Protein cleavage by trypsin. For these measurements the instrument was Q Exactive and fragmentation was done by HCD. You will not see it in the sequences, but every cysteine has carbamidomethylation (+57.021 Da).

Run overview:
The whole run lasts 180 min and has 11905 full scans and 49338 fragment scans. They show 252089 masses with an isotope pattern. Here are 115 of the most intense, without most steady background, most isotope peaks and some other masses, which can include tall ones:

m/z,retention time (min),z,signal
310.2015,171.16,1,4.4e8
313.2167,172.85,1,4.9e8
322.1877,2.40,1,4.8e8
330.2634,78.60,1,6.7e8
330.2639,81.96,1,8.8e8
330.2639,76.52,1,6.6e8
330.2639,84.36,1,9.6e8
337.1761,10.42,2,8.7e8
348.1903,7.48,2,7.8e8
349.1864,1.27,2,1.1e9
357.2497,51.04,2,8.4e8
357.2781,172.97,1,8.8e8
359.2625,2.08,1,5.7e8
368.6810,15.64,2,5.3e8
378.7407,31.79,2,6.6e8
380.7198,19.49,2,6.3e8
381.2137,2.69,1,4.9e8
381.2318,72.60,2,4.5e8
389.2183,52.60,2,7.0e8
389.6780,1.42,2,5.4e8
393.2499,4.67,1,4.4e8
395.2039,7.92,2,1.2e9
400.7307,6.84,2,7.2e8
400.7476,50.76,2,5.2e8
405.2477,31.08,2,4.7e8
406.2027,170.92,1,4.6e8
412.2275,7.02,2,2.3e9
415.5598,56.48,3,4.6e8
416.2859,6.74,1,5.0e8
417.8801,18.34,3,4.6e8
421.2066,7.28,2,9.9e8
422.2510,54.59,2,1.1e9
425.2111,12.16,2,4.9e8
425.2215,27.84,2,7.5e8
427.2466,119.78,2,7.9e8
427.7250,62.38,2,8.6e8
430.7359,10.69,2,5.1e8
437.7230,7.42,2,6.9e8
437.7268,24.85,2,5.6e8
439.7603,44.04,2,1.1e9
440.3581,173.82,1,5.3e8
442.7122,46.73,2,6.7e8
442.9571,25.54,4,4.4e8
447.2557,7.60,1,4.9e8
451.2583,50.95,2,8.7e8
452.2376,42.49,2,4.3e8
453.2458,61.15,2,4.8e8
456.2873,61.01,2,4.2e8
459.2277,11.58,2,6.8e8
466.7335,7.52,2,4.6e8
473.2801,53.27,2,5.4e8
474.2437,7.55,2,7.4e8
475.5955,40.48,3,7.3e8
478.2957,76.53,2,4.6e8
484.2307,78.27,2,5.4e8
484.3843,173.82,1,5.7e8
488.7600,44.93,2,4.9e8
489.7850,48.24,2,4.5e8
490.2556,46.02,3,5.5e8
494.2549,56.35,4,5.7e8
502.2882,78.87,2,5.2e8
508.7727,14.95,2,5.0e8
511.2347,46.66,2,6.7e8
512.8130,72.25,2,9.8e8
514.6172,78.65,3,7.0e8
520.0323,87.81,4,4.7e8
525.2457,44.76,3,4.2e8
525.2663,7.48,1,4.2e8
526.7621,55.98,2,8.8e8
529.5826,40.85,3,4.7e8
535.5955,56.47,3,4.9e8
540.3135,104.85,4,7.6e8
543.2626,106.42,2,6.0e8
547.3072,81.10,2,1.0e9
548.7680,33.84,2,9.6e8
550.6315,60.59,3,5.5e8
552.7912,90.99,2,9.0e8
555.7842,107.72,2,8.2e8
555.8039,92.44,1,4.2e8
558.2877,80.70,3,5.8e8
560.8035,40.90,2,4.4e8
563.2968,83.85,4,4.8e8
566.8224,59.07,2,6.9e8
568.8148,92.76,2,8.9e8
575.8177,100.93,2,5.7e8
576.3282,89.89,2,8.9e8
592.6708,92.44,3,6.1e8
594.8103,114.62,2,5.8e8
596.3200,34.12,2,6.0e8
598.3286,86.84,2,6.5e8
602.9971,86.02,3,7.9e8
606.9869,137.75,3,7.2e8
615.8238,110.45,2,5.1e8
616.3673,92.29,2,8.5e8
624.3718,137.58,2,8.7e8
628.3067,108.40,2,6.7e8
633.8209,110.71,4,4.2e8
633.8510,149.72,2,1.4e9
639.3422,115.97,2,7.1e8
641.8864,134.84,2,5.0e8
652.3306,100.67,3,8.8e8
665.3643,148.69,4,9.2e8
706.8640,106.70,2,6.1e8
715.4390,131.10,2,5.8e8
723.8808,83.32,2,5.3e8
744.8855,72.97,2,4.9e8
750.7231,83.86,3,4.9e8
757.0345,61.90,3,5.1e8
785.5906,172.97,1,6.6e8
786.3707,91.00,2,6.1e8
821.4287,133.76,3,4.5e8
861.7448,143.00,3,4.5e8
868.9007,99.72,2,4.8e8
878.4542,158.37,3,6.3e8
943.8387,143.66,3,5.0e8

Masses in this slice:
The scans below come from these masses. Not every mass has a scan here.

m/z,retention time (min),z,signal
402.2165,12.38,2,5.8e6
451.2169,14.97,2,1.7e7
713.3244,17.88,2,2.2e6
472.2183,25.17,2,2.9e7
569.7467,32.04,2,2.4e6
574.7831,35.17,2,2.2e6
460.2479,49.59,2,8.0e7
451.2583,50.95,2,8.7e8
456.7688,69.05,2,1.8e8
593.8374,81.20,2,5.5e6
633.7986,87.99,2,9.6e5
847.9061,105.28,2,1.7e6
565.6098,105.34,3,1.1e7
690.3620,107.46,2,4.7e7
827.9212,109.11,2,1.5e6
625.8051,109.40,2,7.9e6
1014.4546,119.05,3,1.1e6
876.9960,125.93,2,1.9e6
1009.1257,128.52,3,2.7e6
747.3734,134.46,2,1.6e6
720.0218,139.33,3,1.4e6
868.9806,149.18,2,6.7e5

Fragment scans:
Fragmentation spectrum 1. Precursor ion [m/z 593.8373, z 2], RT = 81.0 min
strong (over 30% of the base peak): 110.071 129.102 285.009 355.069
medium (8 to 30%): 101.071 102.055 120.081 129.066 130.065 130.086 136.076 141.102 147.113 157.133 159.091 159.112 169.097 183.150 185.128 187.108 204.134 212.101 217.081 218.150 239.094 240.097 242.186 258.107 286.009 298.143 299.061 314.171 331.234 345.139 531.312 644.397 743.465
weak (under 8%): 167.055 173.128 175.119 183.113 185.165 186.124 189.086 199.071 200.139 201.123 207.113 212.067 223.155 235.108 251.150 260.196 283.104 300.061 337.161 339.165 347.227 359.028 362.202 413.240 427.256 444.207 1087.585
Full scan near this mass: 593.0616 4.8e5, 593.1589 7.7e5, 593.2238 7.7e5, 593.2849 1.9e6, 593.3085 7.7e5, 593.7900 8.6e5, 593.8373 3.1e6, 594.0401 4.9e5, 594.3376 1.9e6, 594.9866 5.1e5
What it could be: {"VSEQVLAELKA": 0.99}
Peak identities: 101.07 immonium Q, 102.06 immonium E, 159.11 a2, 169.10 b2-H2O, 187.11 b2, 200.14 y2-H2O, 201.12 y2-NH3, 218.15 y2, 298.14 b3-H2O, 331.23 y3, 427.26 y8-H2O^2, 444.21 b4, 531.31 y5, 644.40 y6, 743.47 y7

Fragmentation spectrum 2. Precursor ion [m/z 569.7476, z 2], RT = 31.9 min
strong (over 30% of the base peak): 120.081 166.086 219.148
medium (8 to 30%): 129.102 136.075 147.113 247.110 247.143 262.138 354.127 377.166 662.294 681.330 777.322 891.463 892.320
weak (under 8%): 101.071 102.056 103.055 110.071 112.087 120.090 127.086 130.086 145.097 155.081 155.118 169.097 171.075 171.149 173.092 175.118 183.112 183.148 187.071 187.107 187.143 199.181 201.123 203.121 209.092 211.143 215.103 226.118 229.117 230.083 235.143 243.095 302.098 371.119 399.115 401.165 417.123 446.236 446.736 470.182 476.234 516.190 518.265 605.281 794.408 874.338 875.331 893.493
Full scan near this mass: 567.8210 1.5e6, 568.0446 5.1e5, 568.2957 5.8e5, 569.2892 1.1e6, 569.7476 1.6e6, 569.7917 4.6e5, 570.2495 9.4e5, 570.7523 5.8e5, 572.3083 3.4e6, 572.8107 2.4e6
What it could be: {"FVDDGEVDDK": 0.99}
Peak identities: 102.06 immonium E, 120.08 immonium F, 129.10 y1-H2O, 130.09 y1-NH3, 147.11 y1, 187.07 internal GE, 187.11 internal VD-CO, 201.12 internal EV-CO, 215.10 internal VD, 219.15 a2, 229.12 internal EV, 247.14 b2, 262.14 y2, 302.10 internal DGE, 377.17 y3, 401.17 internal DGEV, 417.12 internal DDGE, 476.23 y4, 605.28 y5, 662.29 y6, 777.32 y7, 874.34 y8-H2O, 875.33 y8-NH3

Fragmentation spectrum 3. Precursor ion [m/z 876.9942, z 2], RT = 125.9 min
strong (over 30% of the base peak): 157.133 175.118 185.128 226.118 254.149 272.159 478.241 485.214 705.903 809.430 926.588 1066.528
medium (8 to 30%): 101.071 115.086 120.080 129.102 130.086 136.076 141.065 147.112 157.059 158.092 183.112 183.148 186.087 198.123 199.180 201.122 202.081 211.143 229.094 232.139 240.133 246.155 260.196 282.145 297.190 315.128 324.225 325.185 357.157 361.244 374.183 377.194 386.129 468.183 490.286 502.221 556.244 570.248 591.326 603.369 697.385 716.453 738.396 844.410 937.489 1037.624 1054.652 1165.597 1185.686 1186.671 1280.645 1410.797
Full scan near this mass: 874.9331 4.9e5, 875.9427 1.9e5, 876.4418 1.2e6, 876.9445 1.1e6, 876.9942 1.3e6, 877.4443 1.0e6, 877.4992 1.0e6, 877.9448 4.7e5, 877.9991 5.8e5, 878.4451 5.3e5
What it could be: {"ALSAPQMQPILIETLK": 0.99}
Peak identities: 101.07 immonium Q, 129.10 y1-H2O, 130.09 y1-NH3, 147.11 y1, 157.13 a2, 183.11 internal LS-H2O, 183.15 internal PI-CO, 185.13 b2, 198.12 internal PQ-CO, 201.12 internal LS, 211.14 internal PI, 226.12 internal PQ, 254.15 b3-H2O, 260.20 y2, 272.16 b3, 324.23 internal PIL, 325.19 b4-H2O, 357.16 internal PQM, 361.24 y3, 485.21 internal PQMQ, 490.29 y4, 603.37 y5, 697.39 y12-NH3^2, 705.90 y12^2, 716.45 y6, 926.59 y8, 1037.62 y9-NH3, 1054.65 y9, 1185.69 y10, 1410.80 y12

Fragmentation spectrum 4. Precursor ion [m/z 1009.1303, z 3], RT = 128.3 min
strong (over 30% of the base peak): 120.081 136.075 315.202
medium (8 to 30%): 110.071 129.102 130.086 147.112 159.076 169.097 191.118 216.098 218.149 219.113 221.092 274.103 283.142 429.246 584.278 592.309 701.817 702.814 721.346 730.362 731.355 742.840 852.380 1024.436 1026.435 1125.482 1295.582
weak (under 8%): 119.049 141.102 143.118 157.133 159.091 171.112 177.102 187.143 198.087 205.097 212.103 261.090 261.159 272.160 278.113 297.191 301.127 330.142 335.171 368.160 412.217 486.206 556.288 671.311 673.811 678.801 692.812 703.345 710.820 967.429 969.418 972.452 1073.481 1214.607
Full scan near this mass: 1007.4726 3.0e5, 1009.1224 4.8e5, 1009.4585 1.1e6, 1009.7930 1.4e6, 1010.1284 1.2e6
What it could be: {"FAIDHFGTTTNTGGFYGLTGDMEYNPAK": 0.99}
Peak identities: 110.07 immonium H, 120.08 immonium F, 129.10 y1-H2O, 130.09 y1-NH3, 136.08 immonium Y, 141.10 internal PA-CO, 143.12 internal GL-CO, 147.11 y1, 159.08 internal GT, 169.10 internal PA, 171.11 internal GL, 177.10 internal FG-CO, 191.12 a2, 198.09 internal TN-H2O, 205.10 internal FG, 212.10 internal NP, 216.10 internal TN, 218.15 y2, 219.11 b2, 221.09 internal YG, 261.09 internal ME, 272.16 internal GLT, 274.10 internal TGD, 278.11 internal YN, 283.14 internal NPA, 297.19 y3-H2O, 315.20 y3, 330.14 internal NTGG, 368.16 internal GFY, 412.22 y4-NH3, 429.25 y4, 556.29 a5, 584.28 b5, 592.31 y5, 673.81 b13-NH3^2, 701.82 b14-H2O^2, 703.35 y6-H2O, 710.82 b14^2, 721.35 y6, 731.36 b6, 852.38 y7, 967.43 y8, 972.45 b9-H2O, 1024.44 y9, 1125.48 y10, 1295.58 y12

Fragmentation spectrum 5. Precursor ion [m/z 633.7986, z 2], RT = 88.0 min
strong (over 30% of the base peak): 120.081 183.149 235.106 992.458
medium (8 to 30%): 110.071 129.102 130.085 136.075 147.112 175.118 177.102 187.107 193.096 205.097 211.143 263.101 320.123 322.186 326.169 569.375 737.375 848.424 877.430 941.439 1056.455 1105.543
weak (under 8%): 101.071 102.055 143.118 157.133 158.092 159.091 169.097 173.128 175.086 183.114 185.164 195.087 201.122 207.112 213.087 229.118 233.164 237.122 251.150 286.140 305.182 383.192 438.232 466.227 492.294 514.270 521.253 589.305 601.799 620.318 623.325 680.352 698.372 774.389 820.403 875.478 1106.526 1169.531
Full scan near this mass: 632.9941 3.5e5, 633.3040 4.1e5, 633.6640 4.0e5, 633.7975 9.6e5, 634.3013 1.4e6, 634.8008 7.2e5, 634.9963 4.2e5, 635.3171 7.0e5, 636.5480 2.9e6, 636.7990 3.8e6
What it could be: {"PLDGM[Oxidation]GGMGIFR": 0.99}
Peak identities: 120.08 immonium F, 158.09 y1-NH3, 175.12 y1, 183.15 a2, 211.14 b2, 286.14 internal LDG, 322.19 y2, 326.17 b3, 383.19 b4, 466.23 b5-CH4SO, 492.29 y4, 601.80 precursor-CH4SO^2, 623.33 y5, 680.35 y6, 737.38 y7, 877.43 y9-CH4SO, 992.46 y10-CH4SO, 1056.46 y10, 1105.54 y11-CH4SO, 1169.53 y11

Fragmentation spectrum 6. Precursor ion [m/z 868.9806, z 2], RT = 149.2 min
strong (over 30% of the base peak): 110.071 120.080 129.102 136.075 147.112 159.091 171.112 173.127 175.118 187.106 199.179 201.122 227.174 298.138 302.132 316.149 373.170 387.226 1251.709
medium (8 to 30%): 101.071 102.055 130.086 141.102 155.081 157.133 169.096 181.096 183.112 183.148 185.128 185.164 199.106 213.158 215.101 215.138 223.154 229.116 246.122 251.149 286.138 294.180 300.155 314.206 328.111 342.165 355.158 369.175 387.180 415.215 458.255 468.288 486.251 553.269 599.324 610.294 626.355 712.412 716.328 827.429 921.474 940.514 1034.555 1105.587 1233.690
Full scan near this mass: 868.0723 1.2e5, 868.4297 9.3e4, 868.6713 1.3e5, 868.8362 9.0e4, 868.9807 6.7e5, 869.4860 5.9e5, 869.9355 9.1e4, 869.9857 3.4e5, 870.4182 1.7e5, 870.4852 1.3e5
What it could be: {"LSDVAPTLLDLMHLAK": 0.99}
Peak identities: 110.07 immonium H, 129.10 y1-H2O, 130.09 y1-NH3, 147.11 y1, 173.13 a2, 183.11 b2-H2O, 201.12 b2, 286.14 internal DVA, 298.14 b3-H2O, 302.13 internal SDV, 314.21 y3-NH3, 316.15 b3, 373.17 internal SDVA, 415.22 b4, 458.26 a5, 468.29 y4, 486.25 b5, 599.32 y5, 626.36 y11^2, 712.41 y6, 827.43 y7, 940.51 y8, 1233.69 y11-H2O, 1251.71 y11

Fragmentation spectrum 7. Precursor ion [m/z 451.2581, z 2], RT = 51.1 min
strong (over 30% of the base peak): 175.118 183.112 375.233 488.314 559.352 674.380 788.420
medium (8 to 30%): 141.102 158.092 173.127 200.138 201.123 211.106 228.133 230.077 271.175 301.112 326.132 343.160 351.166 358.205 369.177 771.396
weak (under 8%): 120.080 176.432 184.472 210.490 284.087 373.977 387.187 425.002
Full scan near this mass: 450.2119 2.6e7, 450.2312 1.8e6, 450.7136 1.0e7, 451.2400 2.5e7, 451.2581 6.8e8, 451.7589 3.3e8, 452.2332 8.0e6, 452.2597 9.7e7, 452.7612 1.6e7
What it could be: {"INDALSLR": 0.95}
Peak identities: 158.09 y1-NH3, 173.13 internal LS-CO, 175.12 y1, 183.11 internal LS-H2O, 200.14 a2, 201.12 internal LS, 211.11 b2-NH3, 228.13 b2, 230.08 internal ND, 271.18 y2-NH3, 301.11 internal NDA, 326.13 b3-NH3, 343.16 b3, 358.21 y3-NH3, 375.23 y3, 387.19 internal DALS, 488.31 y4, 559.35 y5, 674.38 y6, 771.40 y7-NH3, 788.42 y7

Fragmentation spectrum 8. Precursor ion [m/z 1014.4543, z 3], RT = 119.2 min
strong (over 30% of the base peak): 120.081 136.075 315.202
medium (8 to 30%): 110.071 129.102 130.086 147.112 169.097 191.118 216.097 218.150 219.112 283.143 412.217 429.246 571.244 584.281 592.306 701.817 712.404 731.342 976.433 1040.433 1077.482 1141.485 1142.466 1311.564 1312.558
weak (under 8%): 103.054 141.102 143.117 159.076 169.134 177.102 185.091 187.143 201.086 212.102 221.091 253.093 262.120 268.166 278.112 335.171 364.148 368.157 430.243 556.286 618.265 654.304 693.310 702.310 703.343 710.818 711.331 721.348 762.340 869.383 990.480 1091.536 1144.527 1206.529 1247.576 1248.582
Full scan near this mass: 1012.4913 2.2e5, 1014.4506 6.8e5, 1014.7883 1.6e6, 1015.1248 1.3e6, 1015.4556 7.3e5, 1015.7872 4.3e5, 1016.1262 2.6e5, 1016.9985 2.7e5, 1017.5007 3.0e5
Compared with scan 4, the neutral mass is about 15.97 Da heavier. Shared peaks include that scan's b6, b14^2, y1, y2, y3, y4, y5 and y6.
What it could be: {"FAIDHFGTTTNTGGFYGLTGDM[Oxidation]EYNPAK": 0.99}
Peak identities: 110.07 immonium H, 120.08 immonium F, 129.10 y1-H2O, 130.09 y1-NH3, 136.08 immonium Y, 141.10 internal PA-CO, 147.11 y1, 159.08 internal GT, 169.10 internal PA, 191.12 a2, 212.10 internal NP, 216.10 internal TN, 218.15 y2, 219.11 b2, 221.09 internal YG, 253.09 internal DH, 262.12 internal GGF, 278.11 internal YN, 315.20 y3, 368.16 internal GFY, 412.22 y4-NH3, 429.25 y4, 556.29 a5, 571.24 y10^2, 584.28 b5, 592.31 y5, 701.82 b14-H2O^2, 702.31 b14-NH3^2, 703.34 y6-H2O, 710.82 b14^2, 721.35 y6, 731.34 b6, 976.43 y9-CH4SO, 990.48 b9, 1040.43 y9, 1077.48 y10-CH4SO, 1141.49 y10

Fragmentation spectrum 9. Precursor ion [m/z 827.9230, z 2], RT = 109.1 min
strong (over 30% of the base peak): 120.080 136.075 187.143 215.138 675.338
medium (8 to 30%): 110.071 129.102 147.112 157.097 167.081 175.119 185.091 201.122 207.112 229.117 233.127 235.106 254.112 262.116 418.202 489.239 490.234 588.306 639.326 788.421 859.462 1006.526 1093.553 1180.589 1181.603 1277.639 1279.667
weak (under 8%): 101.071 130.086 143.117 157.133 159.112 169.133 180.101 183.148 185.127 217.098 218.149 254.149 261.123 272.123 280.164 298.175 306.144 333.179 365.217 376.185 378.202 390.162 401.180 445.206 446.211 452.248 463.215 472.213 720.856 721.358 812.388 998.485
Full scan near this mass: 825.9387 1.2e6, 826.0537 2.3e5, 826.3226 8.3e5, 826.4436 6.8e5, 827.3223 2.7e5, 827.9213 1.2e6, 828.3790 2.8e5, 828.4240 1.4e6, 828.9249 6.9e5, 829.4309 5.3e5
What it could be: {"TLYPSSFALSVAQDR": 0.99}
Peak identities: 101.07 immonium Q, 120.08 immonium F, 136.08 immonium Y, 157.10 internal PS-CO, 157.13 internal AL-CO, 167.08 internal PS-H2O, 175.12 y1, 185.09 internal PS, 185.13 internal AL, 187.14 a2, 201.12 internal LS, 207.11 internal SF-CO, 215.14 b2, 217.10 internal SF-H2O, 233.13 internal YP-CO, 235.11 internal SF, 254.11 internal PSS-H2O, 261.12 internal YP, 272.12 internal PSS, 306.14 internal SFA, 378.20 b3, 401.18 y3-NH3, 418.20 y3, 472.21 y4-NH3, 489.24 y4, 588.31 y5, 639.33 y12^2, 675.34 y6, 720.86 y13^2, 721.36 y13^2 isotope, 788.42 y7, 859.46 y8, 1006.53 y9, 1093.55 y10, 1180.59 y11, 1277.64 y12

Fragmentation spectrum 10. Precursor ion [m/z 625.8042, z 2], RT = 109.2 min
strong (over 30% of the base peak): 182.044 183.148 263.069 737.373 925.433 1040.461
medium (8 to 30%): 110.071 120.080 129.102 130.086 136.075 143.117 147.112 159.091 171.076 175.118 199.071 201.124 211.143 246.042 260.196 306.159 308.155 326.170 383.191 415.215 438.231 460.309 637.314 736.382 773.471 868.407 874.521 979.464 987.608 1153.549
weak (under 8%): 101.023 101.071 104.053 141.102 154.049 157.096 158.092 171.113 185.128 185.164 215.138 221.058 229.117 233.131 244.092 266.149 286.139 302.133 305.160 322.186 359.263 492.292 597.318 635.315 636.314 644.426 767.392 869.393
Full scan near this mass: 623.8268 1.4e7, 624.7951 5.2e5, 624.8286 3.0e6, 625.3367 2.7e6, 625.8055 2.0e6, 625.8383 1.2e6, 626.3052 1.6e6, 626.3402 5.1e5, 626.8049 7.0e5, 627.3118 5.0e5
Relative to scan 5, the neutral mass is about 15.99 Da lighter. The peaks in common include scan 5's b2, b3, b4, y1, y2, y4 and y7. Shifted by that mass: that scan's y10 to 1040.46, y11 to 1153.55.
What it could be: {"PLDGMGGMGIFR": 0.99}
Peak identities: 104.05 immonium M, 120.08 immonium F, 158.09 y1-NH3, 175.12 y1, 183.15 a2, 211.14 b2, 286.14 internal LDG, 305.16 y2-NH3, 322.19 y2, 326.17 b3, 383.19 b4, 492.29 y4, 737.37 y7, 868.41 y8, 925.43 y9, 1040.46 y10, 1153.55 y11

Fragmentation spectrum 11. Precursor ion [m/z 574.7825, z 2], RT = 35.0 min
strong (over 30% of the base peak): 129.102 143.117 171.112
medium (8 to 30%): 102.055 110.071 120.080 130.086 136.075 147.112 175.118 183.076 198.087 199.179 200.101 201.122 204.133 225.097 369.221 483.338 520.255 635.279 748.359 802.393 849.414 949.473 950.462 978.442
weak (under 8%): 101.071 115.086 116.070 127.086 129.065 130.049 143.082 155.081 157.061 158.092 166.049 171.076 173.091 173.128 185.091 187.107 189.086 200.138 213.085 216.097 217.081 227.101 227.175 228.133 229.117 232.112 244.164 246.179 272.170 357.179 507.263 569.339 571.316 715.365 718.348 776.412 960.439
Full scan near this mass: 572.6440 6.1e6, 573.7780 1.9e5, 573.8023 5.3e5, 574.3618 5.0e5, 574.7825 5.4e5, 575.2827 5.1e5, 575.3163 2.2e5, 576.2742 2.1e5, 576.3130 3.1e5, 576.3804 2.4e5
What it could be: {"AVETLDNCVK": 0.99}
Peak identities: 102.06 immonium E, 129.10 y1-H2O, 130.09 y1-NH3, 143.12 a2, 147.11 y1, 171.11 b2, 246.18 y2, 520.26 y4, 635.28 y5, 748.36 y6, 849.41 y7, 960.44 y8-H2O, 978.44 y8

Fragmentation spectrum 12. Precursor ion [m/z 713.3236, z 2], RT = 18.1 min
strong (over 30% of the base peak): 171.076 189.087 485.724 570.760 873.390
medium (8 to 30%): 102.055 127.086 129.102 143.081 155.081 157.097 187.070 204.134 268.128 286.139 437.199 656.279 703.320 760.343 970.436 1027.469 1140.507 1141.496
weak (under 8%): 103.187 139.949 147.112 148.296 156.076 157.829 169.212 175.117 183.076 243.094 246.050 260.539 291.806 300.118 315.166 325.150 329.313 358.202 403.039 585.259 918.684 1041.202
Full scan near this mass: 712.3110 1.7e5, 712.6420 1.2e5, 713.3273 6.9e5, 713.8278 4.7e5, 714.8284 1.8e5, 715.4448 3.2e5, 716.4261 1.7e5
What it could be: unidentified

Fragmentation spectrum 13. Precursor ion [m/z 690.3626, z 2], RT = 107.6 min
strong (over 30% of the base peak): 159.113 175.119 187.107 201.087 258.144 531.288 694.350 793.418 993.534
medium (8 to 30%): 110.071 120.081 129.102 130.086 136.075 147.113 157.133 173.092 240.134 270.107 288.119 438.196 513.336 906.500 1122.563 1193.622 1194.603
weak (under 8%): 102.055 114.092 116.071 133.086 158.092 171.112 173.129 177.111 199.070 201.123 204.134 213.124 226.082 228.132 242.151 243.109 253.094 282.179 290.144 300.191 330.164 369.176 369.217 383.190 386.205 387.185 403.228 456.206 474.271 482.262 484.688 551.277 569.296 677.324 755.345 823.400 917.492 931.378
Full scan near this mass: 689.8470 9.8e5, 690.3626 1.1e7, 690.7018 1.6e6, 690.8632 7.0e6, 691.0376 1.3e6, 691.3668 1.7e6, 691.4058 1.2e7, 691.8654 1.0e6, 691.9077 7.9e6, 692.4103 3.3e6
What it could be: {"SVAESIVYGALDR": 0.99}
Peak identities: 102.06 immonium E, 136.08 immonium Y, 158.09 y1-NH3, 159.11 a2, 171.11 internal VA, 173.09 internal AE-CO, 173.13 internal SI-CO, 175.12 y1, 187.11 b2, 201.09 internal AE, 201.12 internal SI, 240.13 b3-H2O, 242.15 internal GAL, 258.14 b3, 270.11 internal AES-H2O, 282.18 internal SIV-H2O, 288.12 internal AES, 290.14 y2, 300.19 internal SIV, 330.16 internal ESI, 369.18 b4-H2O, 386.21 y3-NH3, 387.19 b4, 403.23 y3, 456.21 b5-H2O, 474.27 y4, 531.29 y5, 569.30 b6-H2O, 677.32 y6-NH3, 694.35 y6, 793.42 y7, 906.50 y8, 993.53 y9, 1122.56 y10, 1193.62 y11

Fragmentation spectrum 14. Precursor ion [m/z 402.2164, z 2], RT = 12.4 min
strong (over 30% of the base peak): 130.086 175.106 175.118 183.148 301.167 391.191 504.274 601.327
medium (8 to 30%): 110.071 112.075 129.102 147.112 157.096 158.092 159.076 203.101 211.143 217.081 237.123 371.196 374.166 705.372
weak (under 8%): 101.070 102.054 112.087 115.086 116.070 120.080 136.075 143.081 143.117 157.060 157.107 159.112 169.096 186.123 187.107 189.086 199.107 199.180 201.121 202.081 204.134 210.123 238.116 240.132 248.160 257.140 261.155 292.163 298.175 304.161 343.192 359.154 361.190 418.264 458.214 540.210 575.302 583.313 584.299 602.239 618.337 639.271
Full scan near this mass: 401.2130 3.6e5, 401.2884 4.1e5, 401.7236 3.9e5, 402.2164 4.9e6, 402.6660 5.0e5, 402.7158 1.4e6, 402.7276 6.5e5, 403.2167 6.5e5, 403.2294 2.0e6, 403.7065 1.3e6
What it could be: {"TTPISER": 0.99}
Peak identities: 102.05 immonium E, 112.09 immonium R-NH3, 157.11 y1-H2O, 158.09 y1-NH3, 175.11 a2, 175.12 y1, 183.15 internal PI-CO, 189.09 internal SE-CO, 199.11 internal TP, 201.12 internal IS, 203.10 b2, 211.14 internal PI, 217.08 internal SE, 292.16 y5-H2O^2, 298.18 internal PIS, 301.17 y5^2, 304.16 y2, 374.17 y3-NH3, 391.19 y3, 504.27 y4, 583.31 y5-H2O, 584.30 y5-NH3, 601.33 y5

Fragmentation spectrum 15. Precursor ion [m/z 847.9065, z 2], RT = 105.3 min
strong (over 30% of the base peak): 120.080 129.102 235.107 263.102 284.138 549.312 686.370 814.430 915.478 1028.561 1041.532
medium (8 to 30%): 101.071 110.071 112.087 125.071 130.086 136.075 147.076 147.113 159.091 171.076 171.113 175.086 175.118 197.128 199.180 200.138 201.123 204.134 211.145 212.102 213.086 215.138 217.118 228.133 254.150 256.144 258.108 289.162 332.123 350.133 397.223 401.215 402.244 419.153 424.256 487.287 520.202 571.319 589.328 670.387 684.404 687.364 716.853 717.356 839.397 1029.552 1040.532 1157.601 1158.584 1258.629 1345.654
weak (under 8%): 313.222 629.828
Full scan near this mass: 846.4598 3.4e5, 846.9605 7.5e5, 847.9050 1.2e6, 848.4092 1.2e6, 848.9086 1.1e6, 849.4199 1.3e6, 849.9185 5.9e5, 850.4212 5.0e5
What it could be: {"DFSSTELTQHFLNR": 0.99}
Peak identities: 101.07 immonium Q, 110.07 immonium H, 112.09 immonium R-NH3, 120.08 immonium F, 175.12 y1, 197.13 internal LT-H2O, 200.14 internal LN-CO, 215.14 internal LT, 228.13 internal LN, 235.11 a2, 263.10 b2, 289.16 y2, 332.12 b3-H2O, 350.13 b3, 402.24 y3, 419.15 b4-H2O, 520.20 b5-H2O, 549.31 y4, 629.83 y10^2, 686.37 y5, 716.85 y12^2, 717.36 y12^2 isotope, 814.43 y6, 839.40 precursor-NH3^2, 915.48 y7, 1028.56 y8, 1157.60 y9

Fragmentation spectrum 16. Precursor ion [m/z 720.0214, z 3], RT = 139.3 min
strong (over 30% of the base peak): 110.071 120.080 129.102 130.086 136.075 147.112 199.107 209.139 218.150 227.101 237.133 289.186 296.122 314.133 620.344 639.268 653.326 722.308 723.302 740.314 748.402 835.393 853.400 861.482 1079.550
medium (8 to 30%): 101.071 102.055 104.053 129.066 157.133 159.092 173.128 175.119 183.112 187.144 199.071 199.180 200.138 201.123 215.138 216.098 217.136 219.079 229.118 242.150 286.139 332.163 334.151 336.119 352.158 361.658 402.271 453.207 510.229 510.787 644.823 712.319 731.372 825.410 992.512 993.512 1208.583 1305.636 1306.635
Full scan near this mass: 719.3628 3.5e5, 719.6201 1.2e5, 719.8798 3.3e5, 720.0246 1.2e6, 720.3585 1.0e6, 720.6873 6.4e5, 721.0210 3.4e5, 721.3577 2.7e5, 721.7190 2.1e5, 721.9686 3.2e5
What it could be: {"HVDTGETLPESMLQSMLAAK": 0.99}
Peak identities: 101.07 immonium Q, 102.06 immonium E, 104.05 immonium M, 110.07 immonium H, 129.10 y1-H2O, 130.09 y1-NH3, 147.11 y1, 187.14 internal TL-CO, 199.11 internal PE-CO, 200.14 y2-H2O, 201.12 y2-NH3, 209.14 a2, 215.14 internal TL, 216.10 internal QS, 218.15 y2, 219.08 internal SM, 227.10 internal PE, 237.13 b2, 242.15 internal LQ, 289.19 y3, 296.12 internal PES-H2O, 314.13 internal PES, 332.16 internal SML, 334.15 b3-H2O, 352.16 b3, 361.66 b7-H2O^2, 402.27 y4, 453.21 b4, 510.23 b5, 620.34 y6, 639.27 b6, 644.82 y12-NH3^2, 653.33 y12^2, 712.32 a7, 722.31 b7-H2O, 731.37 y7-NH3, 740.31 b7, 748.40 y7, 825.41 a8, 835.39 b8-H2O, 853.40 b8, 861.48 y8, 992.51 y9, 993.51 y9 isotope, 1079.55 y10, 1208.58 y11, 1305.64 y12, 1306.64 y12 isotope

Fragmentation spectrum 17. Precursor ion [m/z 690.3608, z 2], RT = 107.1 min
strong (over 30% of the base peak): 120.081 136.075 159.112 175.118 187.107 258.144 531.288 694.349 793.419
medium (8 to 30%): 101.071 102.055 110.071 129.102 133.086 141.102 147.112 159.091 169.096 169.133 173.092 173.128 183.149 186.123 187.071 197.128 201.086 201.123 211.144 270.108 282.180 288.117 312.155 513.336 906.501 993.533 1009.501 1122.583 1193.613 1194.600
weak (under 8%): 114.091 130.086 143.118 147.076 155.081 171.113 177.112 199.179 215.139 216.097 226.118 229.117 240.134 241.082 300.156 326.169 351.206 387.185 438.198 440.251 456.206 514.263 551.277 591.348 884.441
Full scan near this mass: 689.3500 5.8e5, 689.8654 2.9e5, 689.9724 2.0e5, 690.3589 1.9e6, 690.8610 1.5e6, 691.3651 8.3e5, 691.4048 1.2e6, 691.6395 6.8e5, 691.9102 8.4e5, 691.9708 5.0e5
Same precursor as scan 13. Shared peaks include that scan's y1, y5, y6, y7, y8, y9, y10 and y11.
What it could be: {"SVAESIVYGALDR": 0.99}
Peak identities: 102.06 immonium E, 136.08 immonium Y, 143.12 internal VA-CO, 159.11 a2, 169.10 b2-H2O, 171.11 internal VA, 173.09 internal AE-CO, 173.13 internal SI-CO, 175.12 y1, 187.11 b2, 201.09 internal AE, 201.12 internal SI, 229.12 internal LD, 240.13 b3-H2O, 258.14 b3, 270.11 internal AES-H2O, 288.12 internal AES, 300.16 internal VAE, 387.19 b4, 456.21 b5-H2O, 514.26 y5-NH3, 531.29 y5, 694.35 y6, 793.42 y7, 906.50 y8, 993.53 y9, 1122.58 y10, 1193.61 y11

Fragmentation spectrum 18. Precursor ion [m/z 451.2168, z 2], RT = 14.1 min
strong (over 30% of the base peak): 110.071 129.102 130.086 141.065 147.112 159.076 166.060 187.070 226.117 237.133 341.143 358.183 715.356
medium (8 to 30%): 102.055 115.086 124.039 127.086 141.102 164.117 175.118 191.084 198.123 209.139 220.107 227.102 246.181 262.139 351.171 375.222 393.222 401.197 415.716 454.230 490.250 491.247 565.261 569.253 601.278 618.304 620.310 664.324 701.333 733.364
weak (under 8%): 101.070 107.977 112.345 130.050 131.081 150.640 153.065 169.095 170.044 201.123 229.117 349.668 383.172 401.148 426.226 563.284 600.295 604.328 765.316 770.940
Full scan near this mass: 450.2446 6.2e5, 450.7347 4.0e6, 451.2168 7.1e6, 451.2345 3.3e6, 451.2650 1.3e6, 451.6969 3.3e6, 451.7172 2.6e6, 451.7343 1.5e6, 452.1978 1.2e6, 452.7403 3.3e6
What it could be: {"GEPQDLDK": 0.98}
Peak identities: 101.07 immonium Q, 102.06 immonium E, 129.10 y1-H2O, 130.09 y1-NH3, 147.11 y1, 159.08 a2, 187.07 b2, 262.14 y2, 341.14 internal PQD, 349.67 y6-NH3^2, 358.18 y6^2, 375.22 y3, 454.23 internal PQDL, 490.25 y4, 569.25 internal PQDLD, 600.30 y5-H2O, 601.28 y5-NH3, 618.30 y5, 715.36 y6

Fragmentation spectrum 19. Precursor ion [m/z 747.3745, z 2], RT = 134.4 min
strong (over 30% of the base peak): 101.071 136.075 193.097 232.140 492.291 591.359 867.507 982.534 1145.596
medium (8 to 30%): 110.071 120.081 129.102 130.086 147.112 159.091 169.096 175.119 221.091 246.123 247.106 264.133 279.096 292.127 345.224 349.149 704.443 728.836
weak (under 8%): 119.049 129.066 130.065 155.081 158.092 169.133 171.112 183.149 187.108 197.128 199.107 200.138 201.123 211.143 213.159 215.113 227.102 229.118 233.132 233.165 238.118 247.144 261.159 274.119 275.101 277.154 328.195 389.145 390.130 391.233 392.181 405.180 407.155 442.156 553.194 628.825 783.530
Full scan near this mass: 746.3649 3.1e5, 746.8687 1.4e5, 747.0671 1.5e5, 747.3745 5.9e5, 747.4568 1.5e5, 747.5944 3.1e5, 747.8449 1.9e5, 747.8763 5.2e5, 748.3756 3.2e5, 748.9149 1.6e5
What it could be: {"GYQYDYLVFIGR": 0.99}
Peak identities: 101.07 immonium Q, 120.08 immonium F, 136.08 immonium Y, 158.09 y1-NH3, 171.11 internal IG, 175.12 y1, 193.10 a2, 213.16 internal LV, 215.11 y2-NH3, 221.09 b2, 232.14 y2, 233.17 internal FI-CO, 247.14 internal VF, 261.16 internal FI, 264.13 internal YQ-CO, 277.15 internal YL, 279.10 internal YD, 292.13 internal YQ, 328.20 y3-NH3, 345.22 y3, 349.15 b3, 392.18 internal DYL, 407.16 internal QYD, 442.16 internal YDY, 492.29 y4, 591.36 y5, 704.44 y6, 867.51 y7, 982.53 y8, 1145.60 y9

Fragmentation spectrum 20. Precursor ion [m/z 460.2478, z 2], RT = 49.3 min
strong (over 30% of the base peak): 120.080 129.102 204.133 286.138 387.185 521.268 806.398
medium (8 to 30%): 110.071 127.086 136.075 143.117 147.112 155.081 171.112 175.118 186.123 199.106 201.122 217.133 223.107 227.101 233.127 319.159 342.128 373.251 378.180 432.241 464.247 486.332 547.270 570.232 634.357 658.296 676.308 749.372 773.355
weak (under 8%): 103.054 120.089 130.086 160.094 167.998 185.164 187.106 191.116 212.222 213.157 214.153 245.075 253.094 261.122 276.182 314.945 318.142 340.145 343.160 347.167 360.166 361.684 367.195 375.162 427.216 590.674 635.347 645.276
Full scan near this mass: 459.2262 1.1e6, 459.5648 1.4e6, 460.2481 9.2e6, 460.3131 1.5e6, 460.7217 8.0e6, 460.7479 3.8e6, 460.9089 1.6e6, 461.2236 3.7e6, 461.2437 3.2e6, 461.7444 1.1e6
What it could be: {"LGDLGPYGK": 0.99}
Peak identities: 129.10 y1-H2O, 130.09 y1-NH3, 136.08 immonium Y, 143.12 a2, 147.11 y1, 171.11 b2, 186.12 y2-H2O, 187.11 y2-NH3, 204.13 y2, 286.14 b3, 318.14 internal GPY, 343.16 internal GDLG, 367.20 y3, 375.16 internal GPYG, 464.25 y4, 521.27 y5, 634.36 y6, 749.37 y7, 806.40 y8

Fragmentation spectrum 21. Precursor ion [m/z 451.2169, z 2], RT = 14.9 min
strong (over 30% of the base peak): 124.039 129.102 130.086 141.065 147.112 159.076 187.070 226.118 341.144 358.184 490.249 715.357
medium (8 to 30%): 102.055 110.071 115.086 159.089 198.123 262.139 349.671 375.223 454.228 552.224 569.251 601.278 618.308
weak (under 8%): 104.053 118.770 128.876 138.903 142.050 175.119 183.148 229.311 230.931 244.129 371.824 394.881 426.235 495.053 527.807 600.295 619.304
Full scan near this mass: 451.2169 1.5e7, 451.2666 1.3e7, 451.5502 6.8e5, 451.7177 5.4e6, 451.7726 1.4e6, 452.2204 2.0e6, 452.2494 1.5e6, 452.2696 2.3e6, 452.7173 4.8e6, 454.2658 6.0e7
Same precursor as scan 18. Shared peaks include scan 18's b2, y1, y2, y3, y4, y5, y6 and y6^2.
What it could be: {"GEPQDLDK": 0.99}
Peak identities: 102.06 immonium E, 129.10 y1-H2O, 130.09 y1-NH3, 147.11 y1, 159.08 a2, 187.07 b2, 198.12 internal PQ-CO, 226.12 internal PQ, 244.13 y2-H2O, 262.14 y2, 341.14 internal PQD, 349.67 y6-NH3^2, 358.18 y6^2, 375.22 y3, 454.23 internal PQDL, 490.25 y4, 569.25 internal PQDLD, 600.30 y5-H2O, 601.28 y5-NH3, 618.31 y5, 715.36 y6

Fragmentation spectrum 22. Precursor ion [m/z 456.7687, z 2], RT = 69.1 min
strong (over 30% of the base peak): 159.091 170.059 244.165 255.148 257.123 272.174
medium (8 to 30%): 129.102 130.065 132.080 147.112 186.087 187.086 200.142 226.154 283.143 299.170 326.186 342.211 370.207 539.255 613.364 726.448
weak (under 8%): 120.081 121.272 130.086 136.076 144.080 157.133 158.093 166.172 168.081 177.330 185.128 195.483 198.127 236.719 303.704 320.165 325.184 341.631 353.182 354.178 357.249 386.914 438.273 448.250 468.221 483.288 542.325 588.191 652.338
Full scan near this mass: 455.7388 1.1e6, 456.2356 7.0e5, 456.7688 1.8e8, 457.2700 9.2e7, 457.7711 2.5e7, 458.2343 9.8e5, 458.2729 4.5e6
What it could be: {"WLANALPK": 0.99}
Peak identities: 129.10 y1-H2O, 130.09 y1-NH3, 147.11 y1, 157.13 internal LA-CO, 158.09 internal AN-CO, 159.09 immonium W, 185.13 internal LA, 186.09 internal AN, 226.15 y2-H2O, 244.17 y2, 257.12 internal ANA, 272.17 a2, 299.17 internal LAN, 357.25 y3, 370.21 internal LANA, 448.25 precursor-NH3^2, 468.22 b4-NH3, 539.26 b5-NH3, 542.33 y5, 613.36 y6, 652.34 b6-NH3, 726.45 y7

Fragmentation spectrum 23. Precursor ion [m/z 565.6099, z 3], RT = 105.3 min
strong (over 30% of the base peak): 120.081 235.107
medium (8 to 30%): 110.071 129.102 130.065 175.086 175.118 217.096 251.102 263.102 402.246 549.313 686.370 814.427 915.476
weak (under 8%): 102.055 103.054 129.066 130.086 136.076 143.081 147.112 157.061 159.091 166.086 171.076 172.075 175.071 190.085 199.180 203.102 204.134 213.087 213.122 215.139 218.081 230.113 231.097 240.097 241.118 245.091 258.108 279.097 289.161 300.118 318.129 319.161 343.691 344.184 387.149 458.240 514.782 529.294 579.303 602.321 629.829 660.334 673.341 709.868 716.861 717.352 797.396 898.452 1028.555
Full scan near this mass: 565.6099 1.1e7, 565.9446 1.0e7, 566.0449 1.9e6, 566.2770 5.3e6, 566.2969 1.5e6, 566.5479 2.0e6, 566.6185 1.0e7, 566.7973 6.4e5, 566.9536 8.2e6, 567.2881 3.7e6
Same neutral mass as scan 15, in a different charge state and at about the same time. The peaks in common include that scan's y3, y4, y5, y6, y7, y8, y10^2 and y12^2.
What it could be: {"DFSSTELTQHFLNR": 0.99}
Peak identities: 102.06 immonium E, 110.07 immonium H, 120.08 immonium F, 157.06 internal SS-H2O, 175.07 internal SS, 175.12 y1, 203.10 internal TE-CO, 213.09 internal TE-H2O, 215.14 internal LT, 230.11 internal TQ, 231.10 internal TE, 235.11 a2, 245.09 b2-H2O, 263.10 b2, 289.16 y2, 300.12 internal STE-H2O, 318.13 internal STE, 343.69 y5^2, 402.25 y3, 458.24 y7^2, 514.78 y8^2, 549.31 y4, 579.30 y9^2, 629.83 y10^2, 673.34 y11^2, 686.37 y5, 716.86 y12^2, 797.40 y6-NH3, 814.43 y6, 898.45 y7-NH3, 915.48 y7, 1028.56 y8

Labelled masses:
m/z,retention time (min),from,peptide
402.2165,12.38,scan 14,TTPISER
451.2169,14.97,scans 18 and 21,GEPQDLDK
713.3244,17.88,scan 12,no label
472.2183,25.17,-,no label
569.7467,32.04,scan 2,FVDDGEVDDK
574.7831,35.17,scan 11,AVETLDNCVK
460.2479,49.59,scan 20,LGDLGPYGK
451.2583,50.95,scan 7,INDALSLR
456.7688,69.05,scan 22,WLANALPK
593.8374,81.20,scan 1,VSEQVLAELKA
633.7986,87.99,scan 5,PLDGM[Oxidation]GGMGIFR
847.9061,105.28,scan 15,DFSSTELTQHFLNR
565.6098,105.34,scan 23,DFSSTELTQHFLNR
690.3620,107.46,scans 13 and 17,SVAESIVYGALDR
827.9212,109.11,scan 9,TLYPSSFALSVAQDR
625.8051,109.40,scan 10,PLDGMGGMGIFR
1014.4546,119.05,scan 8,FAIDHFGTTTNTGGFYGLTGDM[Oxidation]EYNPAK
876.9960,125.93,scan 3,ALSAPQMQPILIETLK
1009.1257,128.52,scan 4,FAIDHFGTTTNTGGFYGLTGDMEYNPAK
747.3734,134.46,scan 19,GYQYDYLVFIGR
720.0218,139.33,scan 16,HVDTGETLPESMLQSMLAAK
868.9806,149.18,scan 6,LSDVAPTLLDLMHLAK